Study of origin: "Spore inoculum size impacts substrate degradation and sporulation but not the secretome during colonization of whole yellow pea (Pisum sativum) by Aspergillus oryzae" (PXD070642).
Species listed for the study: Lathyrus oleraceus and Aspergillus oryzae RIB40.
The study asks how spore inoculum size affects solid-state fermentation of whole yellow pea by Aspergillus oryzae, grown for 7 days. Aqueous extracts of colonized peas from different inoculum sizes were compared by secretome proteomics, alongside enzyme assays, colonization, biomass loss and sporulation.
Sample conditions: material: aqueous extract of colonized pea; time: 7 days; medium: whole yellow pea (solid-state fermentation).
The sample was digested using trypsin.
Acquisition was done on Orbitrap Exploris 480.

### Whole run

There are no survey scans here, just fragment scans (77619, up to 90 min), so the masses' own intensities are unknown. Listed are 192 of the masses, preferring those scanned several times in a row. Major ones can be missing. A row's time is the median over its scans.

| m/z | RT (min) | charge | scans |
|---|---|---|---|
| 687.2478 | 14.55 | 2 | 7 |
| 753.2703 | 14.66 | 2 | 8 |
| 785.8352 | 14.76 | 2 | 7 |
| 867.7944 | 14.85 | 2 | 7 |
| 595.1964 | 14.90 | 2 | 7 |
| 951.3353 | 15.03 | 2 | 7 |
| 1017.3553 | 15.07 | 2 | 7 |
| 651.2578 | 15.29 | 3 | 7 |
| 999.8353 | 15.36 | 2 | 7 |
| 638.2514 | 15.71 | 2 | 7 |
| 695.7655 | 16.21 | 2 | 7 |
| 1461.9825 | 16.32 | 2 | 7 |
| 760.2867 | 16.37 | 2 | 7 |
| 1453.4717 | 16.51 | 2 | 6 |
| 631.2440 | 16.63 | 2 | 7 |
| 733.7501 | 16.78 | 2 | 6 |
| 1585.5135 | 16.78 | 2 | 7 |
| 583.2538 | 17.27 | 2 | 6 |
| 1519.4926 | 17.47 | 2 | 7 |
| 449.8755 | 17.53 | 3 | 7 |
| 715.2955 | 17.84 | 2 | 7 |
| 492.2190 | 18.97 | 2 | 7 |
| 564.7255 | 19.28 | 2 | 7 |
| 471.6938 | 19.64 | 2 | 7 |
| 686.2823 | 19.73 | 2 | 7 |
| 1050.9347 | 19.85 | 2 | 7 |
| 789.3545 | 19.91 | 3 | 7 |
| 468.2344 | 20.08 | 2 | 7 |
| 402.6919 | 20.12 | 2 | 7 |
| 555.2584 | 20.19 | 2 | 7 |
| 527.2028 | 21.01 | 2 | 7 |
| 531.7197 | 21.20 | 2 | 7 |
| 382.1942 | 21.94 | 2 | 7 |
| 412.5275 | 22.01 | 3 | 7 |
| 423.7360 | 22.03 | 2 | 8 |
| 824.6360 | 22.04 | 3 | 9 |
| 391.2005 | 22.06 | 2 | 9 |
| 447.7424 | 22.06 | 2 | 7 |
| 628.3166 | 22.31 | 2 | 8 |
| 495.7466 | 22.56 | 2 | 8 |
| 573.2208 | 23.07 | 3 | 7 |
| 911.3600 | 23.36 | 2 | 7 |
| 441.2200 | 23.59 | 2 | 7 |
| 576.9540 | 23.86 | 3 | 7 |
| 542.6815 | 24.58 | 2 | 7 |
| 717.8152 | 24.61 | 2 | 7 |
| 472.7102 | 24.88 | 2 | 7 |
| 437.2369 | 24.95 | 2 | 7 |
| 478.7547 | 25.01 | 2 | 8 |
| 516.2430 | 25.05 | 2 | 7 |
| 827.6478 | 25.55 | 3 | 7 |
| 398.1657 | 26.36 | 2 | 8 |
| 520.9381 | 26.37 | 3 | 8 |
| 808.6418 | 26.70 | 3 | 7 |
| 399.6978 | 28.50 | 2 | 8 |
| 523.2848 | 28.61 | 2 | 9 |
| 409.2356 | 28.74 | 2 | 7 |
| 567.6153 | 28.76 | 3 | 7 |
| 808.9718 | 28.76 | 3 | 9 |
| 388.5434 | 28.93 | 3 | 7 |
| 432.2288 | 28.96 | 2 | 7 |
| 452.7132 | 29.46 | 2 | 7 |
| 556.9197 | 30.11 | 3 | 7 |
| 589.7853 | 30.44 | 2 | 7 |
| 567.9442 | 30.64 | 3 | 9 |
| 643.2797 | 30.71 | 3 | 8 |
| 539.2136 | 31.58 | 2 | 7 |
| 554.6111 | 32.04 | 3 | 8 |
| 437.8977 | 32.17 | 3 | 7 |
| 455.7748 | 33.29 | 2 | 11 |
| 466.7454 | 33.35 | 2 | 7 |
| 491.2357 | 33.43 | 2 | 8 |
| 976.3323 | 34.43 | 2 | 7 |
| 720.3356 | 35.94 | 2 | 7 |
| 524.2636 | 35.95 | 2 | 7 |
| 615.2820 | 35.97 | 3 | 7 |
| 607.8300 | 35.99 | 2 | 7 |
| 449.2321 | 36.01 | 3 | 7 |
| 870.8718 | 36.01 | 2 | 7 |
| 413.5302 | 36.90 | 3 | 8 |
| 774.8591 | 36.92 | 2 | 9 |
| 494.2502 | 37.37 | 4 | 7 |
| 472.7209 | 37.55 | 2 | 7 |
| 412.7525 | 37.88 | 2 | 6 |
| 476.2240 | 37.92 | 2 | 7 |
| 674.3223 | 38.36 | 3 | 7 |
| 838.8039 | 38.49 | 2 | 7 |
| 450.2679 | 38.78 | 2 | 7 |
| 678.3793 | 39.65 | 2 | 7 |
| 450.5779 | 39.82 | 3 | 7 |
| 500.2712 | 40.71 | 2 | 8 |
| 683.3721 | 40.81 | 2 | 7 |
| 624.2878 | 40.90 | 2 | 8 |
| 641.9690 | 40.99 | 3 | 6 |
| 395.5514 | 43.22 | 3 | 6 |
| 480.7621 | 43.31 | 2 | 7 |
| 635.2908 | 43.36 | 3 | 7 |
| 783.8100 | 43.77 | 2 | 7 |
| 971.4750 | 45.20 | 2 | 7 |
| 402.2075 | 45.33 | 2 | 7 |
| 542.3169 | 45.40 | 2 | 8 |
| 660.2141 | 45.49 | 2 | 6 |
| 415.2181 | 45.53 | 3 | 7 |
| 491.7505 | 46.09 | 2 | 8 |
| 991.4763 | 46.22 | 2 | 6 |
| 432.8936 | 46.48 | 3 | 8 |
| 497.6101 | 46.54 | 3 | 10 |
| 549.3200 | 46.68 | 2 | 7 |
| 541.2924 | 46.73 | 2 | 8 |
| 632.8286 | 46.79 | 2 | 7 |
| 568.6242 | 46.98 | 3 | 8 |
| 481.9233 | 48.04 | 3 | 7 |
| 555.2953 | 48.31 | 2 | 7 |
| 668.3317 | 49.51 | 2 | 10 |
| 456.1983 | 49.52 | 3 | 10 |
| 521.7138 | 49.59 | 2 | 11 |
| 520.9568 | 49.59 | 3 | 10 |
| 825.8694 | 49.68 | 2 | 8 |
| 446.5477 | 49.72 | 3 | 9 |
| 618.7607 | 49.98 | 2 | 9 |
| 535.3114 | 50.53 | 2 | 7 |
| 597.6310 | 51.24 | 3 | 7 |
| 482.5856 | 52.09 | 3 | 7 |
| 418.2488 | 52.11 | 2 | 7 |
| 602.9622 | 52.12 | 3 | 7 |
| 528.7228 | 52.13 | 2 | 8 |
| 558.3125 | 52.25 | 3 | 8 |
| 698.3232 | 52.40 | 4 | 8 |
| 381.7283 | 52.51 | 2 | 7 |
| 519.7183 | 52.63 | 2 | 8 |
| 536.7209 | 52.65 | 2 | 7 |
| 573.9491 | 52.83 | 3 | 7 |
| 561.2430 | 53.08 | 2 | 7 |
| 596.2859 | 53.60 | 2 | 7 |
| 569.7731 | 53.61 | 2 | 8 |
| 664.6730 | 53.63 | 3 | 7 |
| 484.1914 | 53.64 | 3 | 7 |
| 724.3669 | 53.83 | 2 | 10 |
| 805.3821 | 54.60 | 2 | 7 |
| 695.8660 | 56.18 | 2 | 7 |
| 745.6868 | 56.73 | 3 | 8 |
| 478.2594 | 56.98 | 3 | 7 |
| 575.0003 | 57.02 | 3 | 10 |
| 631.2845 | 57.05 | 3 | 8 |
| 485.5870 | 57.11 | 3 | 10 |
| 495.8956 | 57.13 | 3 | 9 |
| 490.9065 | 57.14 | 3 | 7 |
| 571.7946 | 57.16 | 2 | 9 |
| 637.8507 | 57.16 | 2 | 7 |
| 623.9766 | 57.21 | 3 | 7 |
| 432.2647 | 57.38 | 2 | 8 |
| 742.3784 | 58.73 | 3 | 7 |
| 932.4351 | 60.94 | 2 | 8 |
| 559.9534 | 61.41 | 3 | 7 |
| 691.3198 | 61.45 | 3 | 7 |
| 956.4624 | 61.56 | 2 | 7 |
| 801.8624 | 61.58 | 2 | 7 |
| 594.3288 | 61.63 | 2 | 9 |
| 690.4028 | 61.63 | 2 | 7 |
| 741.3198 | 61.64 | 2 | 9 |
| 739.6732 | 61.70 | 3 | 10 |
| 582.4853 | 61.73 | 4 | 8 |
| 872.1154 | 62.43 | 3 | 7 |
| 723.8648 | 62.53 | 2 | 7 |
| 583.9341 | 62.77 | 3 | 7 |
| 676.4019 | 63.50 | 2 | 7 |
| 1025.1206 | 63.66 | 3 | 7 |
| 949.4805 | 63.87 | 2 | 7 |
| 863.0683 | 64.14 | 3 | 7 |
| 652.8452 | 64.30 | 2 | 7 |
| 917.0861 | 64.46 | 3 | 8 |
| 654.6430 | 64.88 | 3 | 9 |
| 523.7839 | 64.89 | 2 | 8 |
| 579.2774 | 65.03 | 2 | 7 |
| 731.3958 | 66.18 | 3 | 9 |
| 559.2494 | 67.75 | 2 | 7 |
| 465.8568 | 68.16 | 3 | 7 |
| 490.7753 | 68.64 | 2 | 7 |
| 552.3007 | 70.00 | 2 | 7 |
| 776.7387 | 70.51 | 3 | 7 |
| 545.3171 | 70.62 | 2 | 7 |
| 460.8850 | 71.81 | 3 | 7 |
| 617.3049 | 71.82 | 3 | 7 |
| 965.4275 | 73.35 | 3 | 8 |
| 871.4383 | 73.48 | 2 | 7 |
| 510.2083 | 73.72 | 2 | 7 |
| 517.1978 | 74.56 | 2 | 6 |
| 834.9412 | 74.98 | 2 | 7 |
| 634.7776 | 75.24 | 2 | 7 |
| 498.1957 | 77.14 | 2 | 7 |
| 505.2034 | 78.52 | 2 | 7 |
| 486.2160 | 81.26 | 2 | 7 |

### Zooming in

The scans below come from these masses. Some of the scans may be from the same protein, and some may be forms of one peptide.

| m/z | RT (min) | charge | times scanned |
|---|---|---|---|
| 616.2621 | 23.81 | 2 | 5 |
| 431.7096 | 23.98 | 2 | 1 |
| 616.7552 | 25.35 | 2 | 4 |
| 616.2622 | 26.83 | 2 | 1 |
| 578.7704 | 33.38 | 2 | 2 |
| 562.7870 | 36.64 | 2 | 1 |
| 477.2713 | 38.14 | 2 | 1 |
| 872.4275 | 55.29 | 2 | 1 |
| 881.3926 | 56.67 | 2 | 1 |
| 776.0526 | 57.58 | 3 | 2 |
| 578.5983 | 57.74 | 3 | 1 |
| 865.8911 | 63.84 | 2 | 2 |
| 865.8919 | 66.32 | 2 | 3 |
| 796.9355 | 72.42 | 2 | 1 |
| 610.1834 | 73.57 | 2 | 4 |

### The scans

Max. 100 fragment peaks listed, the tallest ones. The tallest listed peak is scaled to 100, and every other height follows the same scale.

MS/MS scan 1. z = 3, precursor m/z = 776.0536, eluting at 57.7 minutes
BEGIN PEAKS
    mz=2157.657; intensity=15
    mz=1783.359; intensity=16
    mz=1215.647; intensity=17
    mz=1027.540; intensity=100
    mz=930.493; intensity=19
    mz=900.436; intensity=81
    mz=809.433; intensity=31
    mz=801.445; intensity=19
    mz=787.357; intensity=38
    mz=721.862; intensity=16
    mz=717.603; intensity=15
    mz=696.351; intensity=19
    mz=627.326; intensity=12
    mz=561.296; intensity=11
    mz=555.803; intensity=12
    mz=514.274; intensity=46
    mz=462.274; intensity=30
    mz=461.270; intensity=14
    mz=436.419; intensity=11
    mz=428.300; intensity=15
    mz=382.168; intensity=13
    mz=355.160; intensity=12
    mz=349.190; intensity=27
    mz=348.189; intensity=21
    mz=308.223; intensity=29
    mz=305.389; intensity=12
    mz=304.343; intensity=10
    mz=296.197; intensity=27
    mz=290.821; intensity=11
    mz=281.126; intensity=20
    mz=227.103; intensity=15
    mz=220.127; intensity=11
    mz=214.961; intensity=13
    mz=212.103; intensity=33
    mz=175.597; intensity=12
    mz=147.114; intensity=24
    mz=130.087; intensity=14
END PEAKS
Identified fragments:
y1 +K: 147.114
y7: 801.445
y8 +E: 930.493
y9 +P: 1027.540
y9(2+): 514.274
b6: 627.326
b7 +C[Carbamidomethyl]: 787.357
b8 +I: 900.436
y1-17: 130.087
internal PN: 212.103
internal PE: 227.103
internal PEQ: 355.160
Ranked matches:
1) TGLHFAC[Carbamidomethyl]IPNSTPEQIDQAVK (confidence 90%)

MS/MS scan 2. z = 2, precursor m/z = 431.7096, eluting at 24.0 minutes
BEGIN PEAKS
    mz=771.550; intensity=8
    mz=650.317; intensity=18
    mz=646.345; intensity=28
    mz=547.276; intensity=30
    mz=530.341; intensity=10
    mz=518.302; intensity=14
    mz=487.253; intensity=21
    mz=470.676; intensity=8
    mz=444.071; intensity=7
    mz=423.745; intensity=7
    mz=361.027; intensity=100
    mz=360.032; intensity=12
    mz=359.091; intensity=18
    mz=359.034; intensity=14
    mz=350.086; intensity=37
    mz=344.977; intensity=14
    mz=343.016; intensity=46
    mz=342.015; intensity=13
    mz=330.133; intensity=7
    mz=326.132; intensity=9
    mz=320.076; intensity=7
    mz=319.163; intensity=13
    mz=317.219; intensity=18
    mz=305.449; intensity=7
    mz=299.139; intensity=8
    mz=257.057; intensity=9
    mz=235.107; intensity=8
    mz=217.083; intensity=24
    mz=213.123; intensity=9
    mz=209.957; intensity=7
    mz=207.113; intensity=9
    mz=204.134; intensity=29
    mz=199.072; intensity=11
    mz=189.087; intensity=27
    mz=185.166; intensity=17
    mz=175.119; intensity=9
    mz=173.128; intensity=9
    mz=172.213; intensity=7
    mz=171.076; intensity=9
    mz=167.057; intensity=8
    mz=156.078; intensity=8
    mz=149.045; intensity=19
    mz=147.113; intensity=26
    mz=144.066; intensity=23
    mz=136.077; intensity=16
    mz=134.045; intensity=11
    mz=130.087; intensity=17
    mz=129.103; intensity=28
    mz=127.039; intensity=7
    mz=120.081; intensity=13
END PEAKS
Identified fragments:
y1 +K: 147.113
y2 +G: 204.134
y3 +I: 317.219
y5 +DD: 547.276
y6 +V: 646.345
b2 +DT: 217.083
y1-18: 129.103
y1-17: 130.087
b2-18: 199.072
a2: 189.087
internal VDD: 330.133
Ranked matches:
1) DTVDDIGK (confidence 85%)

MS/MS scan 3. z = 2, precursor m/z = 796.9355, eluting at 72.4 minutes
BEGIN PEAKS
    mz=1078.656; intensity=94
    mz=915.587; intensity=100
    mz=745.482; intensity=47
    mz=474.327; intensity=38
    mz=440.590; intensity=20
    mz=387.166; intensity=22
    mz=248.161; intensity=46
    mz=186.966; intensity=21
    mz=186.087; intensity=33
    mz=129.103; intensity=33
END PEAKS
Identified fragments:
y2 +TK: 248.161
y4 +LL: 474.327
y7 +ASI: 745.482
y9 +GL: 915.587
y10 +Y: 1078.656
b2 +AN: 186.087
b4 +NS: 387.166
y1-18: 129.103
Ranked matches:
1) ANNSQYGLASILLTK (confidence 99%)

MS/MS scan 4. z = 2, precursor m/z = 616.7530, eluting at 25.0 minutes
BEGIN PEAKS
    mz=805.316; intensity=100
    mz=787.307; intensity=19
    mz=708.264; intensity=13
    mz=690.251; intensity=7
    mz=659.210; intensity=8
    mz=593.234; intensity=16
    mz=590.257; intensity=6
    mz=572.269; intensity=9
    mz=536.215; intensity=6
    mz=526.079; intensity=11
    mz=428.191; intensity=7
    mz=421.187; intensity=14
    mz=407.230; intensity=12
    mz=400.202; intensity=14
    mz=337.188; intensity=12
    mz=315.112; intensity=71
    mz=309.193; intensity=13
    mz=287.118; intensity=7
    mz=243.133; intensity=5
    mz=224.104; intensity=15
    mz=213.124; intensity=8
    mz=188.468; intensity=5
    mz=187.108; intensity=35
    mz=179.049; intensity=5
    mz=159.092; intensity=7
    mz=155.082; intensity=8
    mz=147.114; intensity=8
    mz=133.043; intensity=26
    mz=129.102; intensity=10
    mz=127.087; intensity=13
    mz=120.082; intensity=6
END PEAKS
Identified fragments:
y1 +K: 147.114
y3 +C[Carbamidomethyl]N: 421.187
y4 +N[Deamidated]: 536.215
y5 +G: 593.234
y6 +D: 708.264
y7 +P: 805.316
b2 +GP: 155.082
b3 +C[Carbamidomethyl]: 315.112
y1-18: 129.102
y6-18: 690.251
y7-18: 787.307
a2: 127.087
a3: 287.118
internal PDGN[Deamidated]C[Carbamidomethyl]N: 659.210
immonium C(cam): 133.043
Ranked matches:
1) GPC[Carbamidomethyl]IPDGN[Deamidated]C[Carbamidomethyl]NK (confidence 90%)
2) GPC[Carbamidomethyl]IPDGNC[Carbamidomethyl]N[Deamidated]K (confidence 5%)

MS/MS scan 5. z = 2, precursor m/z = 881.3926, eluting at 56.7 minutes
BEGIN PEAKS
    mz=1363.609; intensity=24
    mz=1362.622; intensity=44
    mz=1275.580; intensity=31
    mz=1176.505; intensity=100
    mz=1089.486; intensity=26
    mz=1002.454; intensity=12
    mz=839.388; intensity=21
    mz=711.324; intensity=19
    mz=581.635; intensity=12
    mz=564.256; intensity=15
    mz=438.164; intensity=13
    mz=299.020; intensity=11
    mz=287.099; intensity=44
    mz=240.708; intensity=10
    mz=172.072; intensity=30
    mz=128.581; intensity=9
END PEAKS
Identified fragments:
y4: 564.256
y5 +F: 711.324
y6 +Q: 839.388
y7 +Y: 1002.454
y8 +S: 1089.486
y9 +S: 1176.505
y10 +V: 1275.580
y11 +S: 1362.622
b2 +NG: 172.072
b3 +D: 287.099
Ranked matches:
1) NGDLSVSSYQFGW[Dioxidation]NR (confidence 85%)

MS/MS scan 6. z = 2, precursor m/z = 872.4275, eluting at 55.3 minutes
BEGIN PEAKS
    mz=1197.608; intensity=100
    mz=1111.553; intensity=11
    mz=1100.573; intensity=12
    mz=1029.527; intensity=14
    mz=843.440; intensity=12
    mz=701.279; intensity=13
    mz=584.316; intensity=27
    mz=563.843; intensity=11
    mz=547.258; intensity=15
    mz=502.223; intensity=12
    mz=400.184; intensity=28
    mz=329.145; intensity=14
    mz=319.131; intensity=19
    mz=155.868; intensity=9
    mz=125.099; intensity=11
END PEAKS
Identified fragments:
y5: 584.316
y8 +SAT: 843.440
y9 +W: 1029.527
y10 +A: 1100.573
y11 +P: 1197.608
b4: 329.145
b5 +A: 400.184
b6 +F: 547.258
Ranked matches:
1) AADAAFPAWSATPPSQR (confidence 90%)

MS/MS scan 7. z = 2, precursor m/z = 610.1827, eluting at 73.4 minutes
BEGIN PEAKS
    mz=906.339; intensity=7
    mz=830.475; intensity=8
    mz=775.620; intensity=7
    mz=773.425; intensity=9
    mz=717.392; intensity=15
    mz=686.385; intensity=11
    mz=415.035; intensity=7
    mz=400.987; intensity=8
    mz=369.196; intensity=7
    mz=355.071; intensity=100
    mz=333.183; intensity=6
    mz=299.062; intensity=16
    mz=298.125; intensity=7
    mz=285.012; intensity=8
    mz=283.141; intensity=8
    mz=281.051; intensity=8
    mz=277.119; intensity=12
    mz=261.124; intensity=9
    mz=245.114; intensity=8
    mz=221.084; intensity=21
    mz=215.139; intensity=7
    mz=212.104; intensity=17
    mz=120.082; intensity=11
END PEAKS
Identified fragments: no ion series assigned
Ranked matches: unassigned

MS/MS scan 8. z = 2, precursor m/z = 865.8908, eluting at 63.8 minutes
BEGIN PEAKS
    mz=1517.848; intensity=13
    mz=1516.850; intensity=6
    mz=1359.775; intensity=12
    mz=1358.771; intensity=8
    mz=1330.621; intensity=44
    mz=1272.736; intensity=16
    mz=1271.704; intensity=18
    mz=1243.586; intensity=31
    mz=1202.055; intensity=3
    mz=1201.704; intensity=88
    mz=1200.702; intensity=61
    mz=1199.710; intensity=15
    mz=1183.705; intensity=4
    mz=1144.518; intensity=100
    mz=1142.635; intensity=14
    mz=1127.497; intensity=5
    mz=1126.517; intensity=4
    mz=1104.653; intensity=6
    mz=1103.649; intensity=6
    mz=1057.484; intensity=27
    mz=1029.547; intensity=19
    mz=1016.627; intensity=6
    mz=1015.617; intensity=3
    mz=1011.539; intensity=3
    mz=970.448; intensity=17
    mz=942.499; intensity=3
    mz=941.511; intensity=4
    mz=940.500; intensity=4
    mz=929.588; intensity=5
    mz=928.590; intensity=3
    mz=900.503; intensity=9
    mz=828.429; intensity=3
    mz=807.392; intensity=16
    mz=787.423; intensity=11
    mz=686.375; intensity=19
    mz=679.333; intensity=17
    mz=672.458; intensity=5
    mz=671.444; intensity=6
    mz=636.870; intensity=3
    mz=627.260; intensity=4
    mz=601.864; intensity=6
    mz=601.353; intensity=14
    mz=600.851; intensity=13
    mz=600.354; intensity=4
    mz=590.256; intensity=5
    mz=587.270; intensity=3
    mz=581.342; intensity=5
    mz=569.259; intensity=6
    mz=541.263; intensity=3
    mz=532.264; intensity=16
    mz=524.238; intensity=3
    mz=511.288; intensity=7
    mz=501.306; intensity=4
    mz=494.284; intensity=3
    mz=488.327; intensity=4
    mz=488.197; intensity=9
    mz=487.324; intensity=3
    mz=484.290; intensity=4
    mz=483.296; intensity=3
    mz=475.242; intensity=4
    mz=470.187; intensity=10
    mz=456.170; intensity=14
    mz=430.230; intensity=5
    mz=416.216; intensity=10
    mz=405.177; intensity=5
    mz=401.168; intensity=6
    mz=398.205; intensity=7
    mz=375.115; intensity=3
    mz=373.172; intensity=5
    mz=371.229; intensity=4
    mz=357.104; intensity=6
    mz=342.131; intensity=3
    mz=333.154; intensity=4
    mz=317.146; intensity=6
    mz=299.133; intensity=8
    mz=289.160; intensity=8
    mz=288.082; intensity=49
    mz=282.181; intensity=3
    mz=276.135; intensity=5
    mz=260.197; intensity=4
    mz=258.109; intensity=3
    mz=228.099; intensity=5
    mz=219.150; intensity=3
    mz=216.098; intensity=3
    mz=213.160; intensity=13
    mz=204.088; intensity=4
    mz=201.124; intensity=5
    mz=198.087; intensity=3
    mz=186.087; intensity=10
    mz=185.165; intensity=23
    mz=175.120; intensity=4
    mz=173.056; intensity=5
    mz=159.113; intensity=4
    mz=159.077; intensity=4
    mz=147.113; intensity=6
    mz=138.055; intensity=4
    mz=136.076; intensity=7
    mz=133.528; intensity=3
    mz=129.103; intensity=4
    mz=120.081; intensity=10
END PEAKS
Identified fragments:
y1 +R: 175.120
y2 +N: 289.160
y3 +W: 475.242
y4 +G: 532.264
y5 +F: 679.333
y6 +Q: 807.392
y7 +Y: 970.448
y8 +S: 1057.484
y9 +S: 1144.518
y10 +V: 1243.586
y11 +S: 1330.621
b2 +N[Deamidated]G: 173.056
b3 +D: 288.082
b4 +L: 401.168
b5 +S: 488.197
b6 +V: 587.270
y9-18: 1126.517
y9-17: 1127.497
b5-18: 470.187
b6-18: 569.259
a4: 373.172
internal QFG: 333.154
immonium F: 120.081
immonium Y: 136.076
Ranked matches:
1) N[Deamidated]GDLSVSSYQFGWNR (confidence 98%)

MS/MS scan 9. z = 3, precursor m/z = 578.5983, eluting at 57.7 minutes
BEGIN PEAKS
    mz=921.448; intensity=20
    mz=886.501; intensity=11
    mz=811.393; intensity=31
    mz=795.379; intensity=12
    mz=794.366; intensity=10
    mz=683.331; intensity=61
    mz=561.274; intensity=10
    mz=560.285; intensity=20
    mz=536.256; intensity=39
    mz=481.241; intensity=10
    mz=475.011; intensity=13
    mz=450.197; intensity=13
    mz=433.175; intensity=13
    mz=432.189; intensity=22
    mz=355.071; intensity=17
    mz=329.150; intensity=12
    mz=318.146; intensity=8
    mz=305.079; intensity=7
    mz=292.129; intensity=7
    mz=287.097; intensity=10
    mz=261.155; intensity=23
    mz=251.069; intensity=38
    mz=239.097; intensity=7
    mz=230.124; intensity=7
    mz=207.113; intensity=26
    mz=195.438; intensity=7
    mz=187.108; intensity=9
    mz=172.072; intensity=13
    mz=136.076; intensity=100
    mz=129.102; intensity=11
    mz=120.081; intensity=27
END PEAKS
Identified fragments:
y4: 536.256
y5 +F: 683.331
y6 +Q: 811.393
b2 +NG: 172.072
b3 +D: 287.097
y6-17: 794.366
internal SV: 187.108
internal YQ: 292.129
immonium F: 120.081
immonium Y: 136.076
Ranked matches:
1) NGDLSVSSYQFGW[Trp->Kynurenin]NR (confidence 35%)

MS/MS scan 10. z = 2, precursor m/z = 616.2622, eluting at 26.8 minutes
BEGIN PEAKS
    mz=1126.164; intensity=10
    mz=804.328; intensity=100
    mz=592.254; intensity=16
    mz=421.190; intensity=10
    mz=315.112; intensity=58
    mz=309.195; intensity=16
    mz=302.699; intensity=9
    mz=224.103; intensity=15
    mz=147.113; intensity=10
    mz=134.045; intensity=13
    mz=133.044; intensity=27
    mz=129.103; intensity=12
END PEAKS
Relative to scan 4, the neutral mass is about 0.98 Da lighter. Recurring here: scan 4's b3, y1 and y3. Moved by the same mass: that scan's y5 to 592.254, y7 to 804.328.
Identified fragments:
y1 +K: 147.113
y3 +C[Carbamidomethyl]N: 421.190
y5 +GN: 592.254
y7 +PD: 804.328
b3 +GPC[Carbamidomethyl]: 315.112
y1-18: 129.103
immonium C(cam): 133.044
Ranked matches:
1) GPC[Carbamidomethyl]IPDGNC[Carbamidomethyl]NK (confidence 99%)

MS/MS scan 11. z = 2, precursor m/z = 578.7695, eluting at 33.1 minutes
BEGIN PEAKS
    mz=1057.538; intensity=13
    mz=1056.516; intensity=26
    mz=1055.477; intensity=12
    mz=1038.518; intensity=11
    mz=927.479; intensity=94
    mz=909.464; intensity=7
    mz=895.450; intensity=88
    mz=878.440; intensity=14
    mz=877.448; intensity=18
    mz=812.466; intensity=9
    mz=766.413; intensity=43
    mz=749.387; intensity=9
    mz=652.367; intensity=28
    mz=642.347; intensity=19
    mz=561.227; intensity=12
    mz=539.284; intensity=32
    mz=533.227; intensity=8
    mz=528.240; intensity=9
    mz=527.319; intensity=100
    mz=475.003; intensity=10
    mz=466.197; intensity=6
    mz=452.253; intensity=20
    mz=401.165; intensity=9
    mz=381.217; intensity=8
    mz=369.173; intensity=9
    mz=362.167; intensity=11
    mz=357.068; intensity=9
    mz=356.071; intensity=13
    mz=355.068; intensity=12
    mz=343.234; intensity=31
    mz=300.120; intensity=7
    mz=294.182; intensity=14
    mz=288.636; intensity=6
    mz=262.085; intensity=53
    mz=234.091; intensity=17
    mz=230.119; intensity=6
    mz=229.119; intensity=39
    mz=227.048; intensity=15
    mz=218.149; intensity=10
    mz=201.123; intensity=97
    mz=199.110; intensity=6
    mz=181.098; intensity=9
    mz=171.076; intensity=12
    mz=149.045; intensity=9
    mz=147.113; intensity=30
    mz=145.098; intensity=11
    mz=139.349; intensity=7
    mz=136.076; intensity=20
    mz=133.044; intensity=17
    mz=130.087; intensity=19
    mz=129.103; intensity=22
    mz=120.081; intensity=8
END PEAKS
Identified fragments:
y1 +K: 147.113
y2 +F: 294.182
y4 +GT: 452.253
y5 +S: 539.284
y6 +L: 652.367
y7 +N: 766.413
y8 +E: 895.450
y9 +C[Carbamidomethyl]: 1055.477
y9(2+): 528.240
b2 +TC[Carbamidomethyl]: 262.085
y1-18: 129.103
y1-17: 130.087
y7-17: 749.387
y8-18: 877.448
y8-17: 878.440
a2: 234.091
immonium F: 120.081
immonium C(cam): 133.044
Ranked matches:
1) TC[Carbamidomethyl]ENLSGTFK (confidence 99%)

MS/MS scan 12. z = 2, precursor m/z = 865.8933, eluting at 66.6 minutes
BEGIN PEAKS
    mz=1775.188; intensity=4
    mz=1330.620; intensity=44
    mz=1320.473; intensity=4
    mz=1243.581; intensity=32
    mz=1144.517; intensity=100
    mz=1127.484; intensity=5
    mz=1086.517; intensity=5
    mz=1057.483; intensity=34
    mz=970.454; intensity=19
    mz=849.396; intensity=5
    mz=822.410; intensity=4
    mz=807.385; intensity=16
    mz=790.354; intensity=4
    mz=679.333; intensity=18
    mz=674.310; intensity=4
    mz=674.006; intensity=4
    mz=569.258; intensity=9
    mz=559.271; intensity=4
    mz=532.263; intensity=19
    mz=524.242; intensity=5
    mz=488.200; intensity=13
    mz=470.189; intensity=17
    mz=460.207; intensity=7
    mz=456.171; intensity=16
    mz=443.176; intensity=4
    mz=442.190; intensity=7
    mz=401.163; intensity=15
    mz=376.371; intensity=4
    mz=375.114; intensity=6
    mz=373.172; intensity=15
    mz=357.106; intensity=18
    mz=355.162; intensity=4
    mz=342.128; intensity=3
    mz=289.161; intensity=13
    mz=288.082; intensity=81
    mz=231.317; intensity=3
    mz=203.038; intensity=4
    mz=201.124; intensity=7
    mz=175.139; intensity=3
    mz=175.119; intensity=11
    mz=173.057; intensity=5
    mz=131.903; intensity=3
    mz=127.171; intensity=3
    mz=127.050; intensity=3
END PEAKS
Same precursor as scan 8, but 3 min later. Recurring here: scan 8's y4, y5, y6, y7, y8, y9, y10 and y11.
Identified fragments:
y1 +R: 175.119
y2 +N: 289.161
y4 +GW: 532.263
y5 +F: 679.333
y6 +Q: 807.385
y7 +Y: 970.454
y8 +S: 1057.483
y9 +S: 1144.517
y10 +V: 1243.581
y11 +S: 1330.620
b2 +N[Deamidated]G: 173.057
b3 +D: 288.082
b4 +L: 401.163
b5 +S: 488.200
y6-17: 790.354
y9-17: 1127.484
b5-18: 470.189
b6-18: 569.258
a4: 373.172
a5: 460.207
internal LS: 201.124
Ranked matches:
1) N[Deamidated]GDLSVSSYQFGWNR (confidence 99%)

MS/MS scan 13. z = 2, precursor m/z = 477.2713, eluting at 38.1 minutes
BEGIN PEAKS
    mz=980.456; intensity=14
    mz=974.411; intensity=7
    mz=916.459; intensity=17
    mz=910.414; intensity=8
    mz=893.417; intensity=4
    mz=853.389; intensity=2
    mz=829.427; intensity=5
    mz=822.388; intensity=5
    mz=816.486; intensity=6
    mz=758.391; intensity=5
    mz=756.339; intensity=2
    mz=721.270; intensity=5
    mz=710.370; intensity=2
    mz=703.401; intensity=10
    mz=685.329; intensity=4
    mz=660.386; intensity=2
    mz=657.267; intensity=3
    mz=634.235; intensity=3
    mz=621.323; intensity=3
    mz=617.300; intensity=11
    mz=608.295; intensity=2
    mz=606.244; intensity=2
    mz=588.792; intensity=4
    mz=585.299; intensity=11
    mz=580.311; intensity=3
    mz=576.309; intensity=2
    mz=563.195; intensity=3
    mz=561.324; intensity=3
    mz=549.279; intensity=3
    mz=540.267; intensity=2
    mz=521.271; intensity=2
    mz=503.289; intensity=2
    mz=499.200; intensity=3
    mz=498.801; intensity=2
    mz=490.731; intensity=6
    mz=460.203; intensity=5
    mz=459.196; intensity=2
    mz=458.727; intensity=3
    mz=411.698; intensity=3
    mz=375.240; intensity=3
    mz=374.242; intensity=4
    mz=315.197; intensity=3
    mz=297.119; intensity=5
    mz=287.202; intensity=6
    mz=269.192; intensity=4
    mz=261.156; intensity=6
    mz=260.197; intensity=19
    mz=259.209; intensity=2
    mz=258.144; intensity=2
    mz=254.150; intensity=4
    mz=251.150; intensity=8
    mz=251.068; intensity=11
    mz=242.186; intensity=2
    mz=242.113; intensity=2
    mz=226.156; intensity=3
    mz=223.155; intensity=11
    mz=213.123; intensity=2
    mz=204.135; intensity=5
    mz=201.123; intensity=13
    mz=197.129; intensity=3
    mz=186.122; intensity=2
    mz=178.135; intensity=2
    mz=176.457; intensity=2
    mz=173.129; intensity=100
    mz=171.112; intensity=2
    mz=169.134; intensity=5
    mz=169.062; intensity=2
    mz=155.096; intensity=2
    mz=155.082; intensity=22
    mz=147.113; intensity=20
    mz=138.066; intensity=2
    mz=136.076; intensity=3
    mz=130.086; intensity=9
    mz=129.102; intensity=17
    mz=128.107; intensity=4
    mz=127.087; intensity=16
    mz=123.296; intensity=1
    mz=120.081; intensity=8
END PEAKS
Identified fragments:
y1 +K: 147.113
y2 +G: 204.135
y3 +G: 261.156
y4 +L: 374.242
y5 +E: 503.289
y7 +SL: 703.401
y8 +L: 816.486
b2 +HL: 251.150
b5 +SLE: 580.311
y1-18: 129.102
y1-17: 130.086
y2-18: 186.122
a2: 223.155
Ranked matches:
1) HLSLELGGK (confidence 99%)

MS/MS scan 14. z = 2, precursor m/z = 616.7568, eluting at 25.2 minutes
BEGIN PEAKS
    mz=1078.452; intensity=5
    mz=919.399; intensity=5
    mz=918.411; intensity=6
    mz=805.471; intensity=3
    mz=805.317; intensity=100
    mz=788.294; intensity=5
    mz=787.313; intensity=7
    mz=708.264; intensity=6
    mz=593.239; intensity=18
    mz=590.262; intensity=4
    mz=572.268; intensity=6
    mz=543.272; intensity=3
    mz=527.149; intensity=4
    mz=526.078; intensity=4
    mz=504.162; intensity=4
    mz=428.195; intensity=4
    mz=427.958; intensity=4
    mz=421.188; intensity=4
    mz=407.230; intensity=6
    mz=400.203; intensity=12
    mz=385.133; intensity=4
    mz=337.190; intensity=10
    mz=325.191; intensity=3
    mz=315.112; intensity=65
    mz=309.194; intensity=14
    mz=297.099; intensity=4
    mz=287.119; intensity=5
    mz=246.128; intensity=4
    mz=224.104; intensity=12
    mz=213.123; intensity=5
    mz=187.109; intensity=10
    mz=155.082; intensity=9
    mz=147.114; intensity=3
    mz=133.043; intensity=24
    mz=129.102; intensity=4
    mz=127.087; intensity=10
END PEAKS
The same precursor as scan 4 and at about the same time. The peaks in common include scan 4's b2, b3, y1, y3, y5, y6 and y7.
Identified fragments:
y1 +K: 147.114
y3 +C[Carbamidomethyl]N: 421.188
y5 +GN[Deamidated]: 593.239
y6 +D: 708.264
y7 +P: 805.317
y8 +I: 918.411
b2 +GP: 155.082
b3 +C[Carbamidomethyl]: 315.112
b4 +I: 428.195
y1-18: 129.102
y7-18: 787.313
y7-17: 788.294
b3-18: 297.099
a2: 127.087
a3: 287.119
a4: 400.203
immonium C(cam): 133.043
Ranked matches:
1) GPC[Carbamidomethyl]IPDGN[Deamidated]C[Carbamidomethyl]NK (confidence 95%)

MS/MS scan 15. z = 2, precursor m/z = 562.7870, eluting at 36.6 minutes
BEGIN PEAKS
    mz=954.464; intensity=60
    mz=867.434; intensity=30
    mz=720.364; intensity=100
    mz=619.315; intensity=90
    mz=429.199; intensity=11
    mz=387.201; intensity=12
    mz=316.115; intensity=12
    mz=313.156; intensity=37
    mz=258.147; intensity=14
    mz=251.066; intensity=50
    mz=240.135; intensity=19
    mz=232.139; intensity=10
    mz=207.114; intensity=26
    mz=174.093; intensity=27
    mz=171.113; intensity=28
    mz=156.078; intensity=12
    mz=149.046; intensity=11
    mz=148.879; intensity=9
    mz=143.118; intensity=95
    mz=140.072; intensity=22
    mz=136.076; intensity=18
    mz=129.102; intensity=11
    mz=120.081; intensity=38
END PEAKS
Identified fragments:
y2 +GR: 232.139
y7: 619.315
y8 +T: 720.364
y9 +F: 867.434
y10 +S: 954.464
b2 +GI: 171.113
b3 +S: 258.147
b3-18: 240.135
b4-18: 387.201
a2: 143.118
immonium F: 120.081
Ranked matches:
1) GISFTGGTATGR (confidence 90%)

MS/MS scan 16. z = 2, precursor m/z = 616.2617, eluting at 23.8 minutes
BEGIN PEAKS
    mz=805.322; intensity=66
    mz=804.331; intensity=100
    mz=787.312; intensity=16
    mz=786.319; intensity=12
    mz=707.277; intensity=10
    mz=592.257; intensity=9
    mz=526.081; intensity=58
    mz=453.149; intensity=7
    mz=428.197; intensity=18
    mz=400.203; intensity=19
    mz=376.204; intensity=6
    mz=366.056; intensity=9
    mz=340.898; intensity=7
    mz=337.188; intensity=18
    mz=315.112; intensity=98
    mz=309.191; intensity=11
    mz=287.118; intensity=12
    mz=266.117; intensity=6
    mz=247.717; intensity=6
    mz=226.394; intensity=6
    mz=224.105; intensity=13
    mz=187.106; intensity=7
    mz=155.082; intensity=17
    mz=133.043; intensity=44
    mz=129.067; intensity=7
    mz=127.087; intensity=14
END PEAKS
The same precursor as scan 10, but 3 min earlier. Shared peaks include that scan's b3, y5 and y7.
Identified fragments:
y5: 592.257
y6 +D: 707.277
y7 +P: 804.331
b2 +GP: 155.082
b3 +C[Carbamidomethyl]: 315.112
b4 +I: 428.197
y7-18: 786.319
y7-17: 787.312
a2: 127.087
a3: 287.118
a4: 400.203
immonium C(cam): 133.043
Ranked matches:
1) GPC[Carbamidomethyl]IPDGNC[Carbamidomethyl]NK (confidence 99%)

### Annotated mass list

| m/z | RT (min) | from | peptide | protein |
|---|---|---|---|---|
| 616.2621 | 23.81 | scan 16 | GPC[Carbamidomethyl]IPDGNC[Carbamidomethyl]NK | Defensin-2 (P81930) |
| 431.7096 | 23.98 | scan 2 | DTVDDIGK | DNA, SC102 (Q2UB89) |
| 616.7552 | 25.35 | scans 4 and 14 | GPC[Carbamidomethyl]IPDGN[Deamidated]C[Carbamidomethyl]NK | Defensin-2 (P81930) |
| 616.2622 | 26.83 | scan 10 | GPC[Carbamidomethyl]IPDGNC[Carbamidomethyl]NK | Defensin-2 (P81930) |
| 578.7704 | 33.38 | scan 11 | TC[Carbamidomethyl]ENLSGTFK | Defensin-2 (P81930) |
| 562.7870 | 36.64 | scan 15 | GISFTGGTATGR | DNA, SC102 (Q2UB89) |
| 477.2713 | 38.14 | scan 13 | HLSLELGGK | DNA, SC102 (Q2UB89) |
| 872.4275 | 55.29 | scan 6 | AADAAFPAWSATPPSQR | DNA, SC102 (Q2UB89) |
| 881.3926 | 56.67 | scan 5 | NGDLSVSSYQFGW[Dioxidation]NR | abnC |
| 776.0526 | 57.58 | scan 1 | TGLHFAC[Carbamidomethyl]IPNSTPEQIDQAVK | DNA, SC102 (Q2UB89) |
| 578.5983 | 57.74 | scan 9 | NGDLSVSSYQFGW[Trp->Kynurenin]NR (only a guess) | abnC, if the peptide is right |
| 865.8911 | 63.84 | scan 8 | N[Deamidated]GDLSVSSYQFGWNR | abnC |
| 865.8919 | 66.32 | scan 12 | N[Deamidated]GDLSVSSYQFGWNR | abnC |
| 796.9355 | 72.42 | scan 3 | ANNSQYGLASILLTK | DNA, SC102 (Q2UB89) |
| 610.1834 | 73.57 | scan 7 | unknown | - |

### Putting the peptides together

- Scans 1, 2, 3, 6, 13 and 15: 6 peptides of DNA, SC102 (AO090102000065, Q2UB89). These scans cover residues 51-88, 225-236, 241-257 and 404-418 of its 480 residues.
- Scans 4, 10, 11, 14 and 16: 2 peptides of Defensin-2 (P81930, Pisum sativum). These scans cover residues 2-22 of its 47 residues.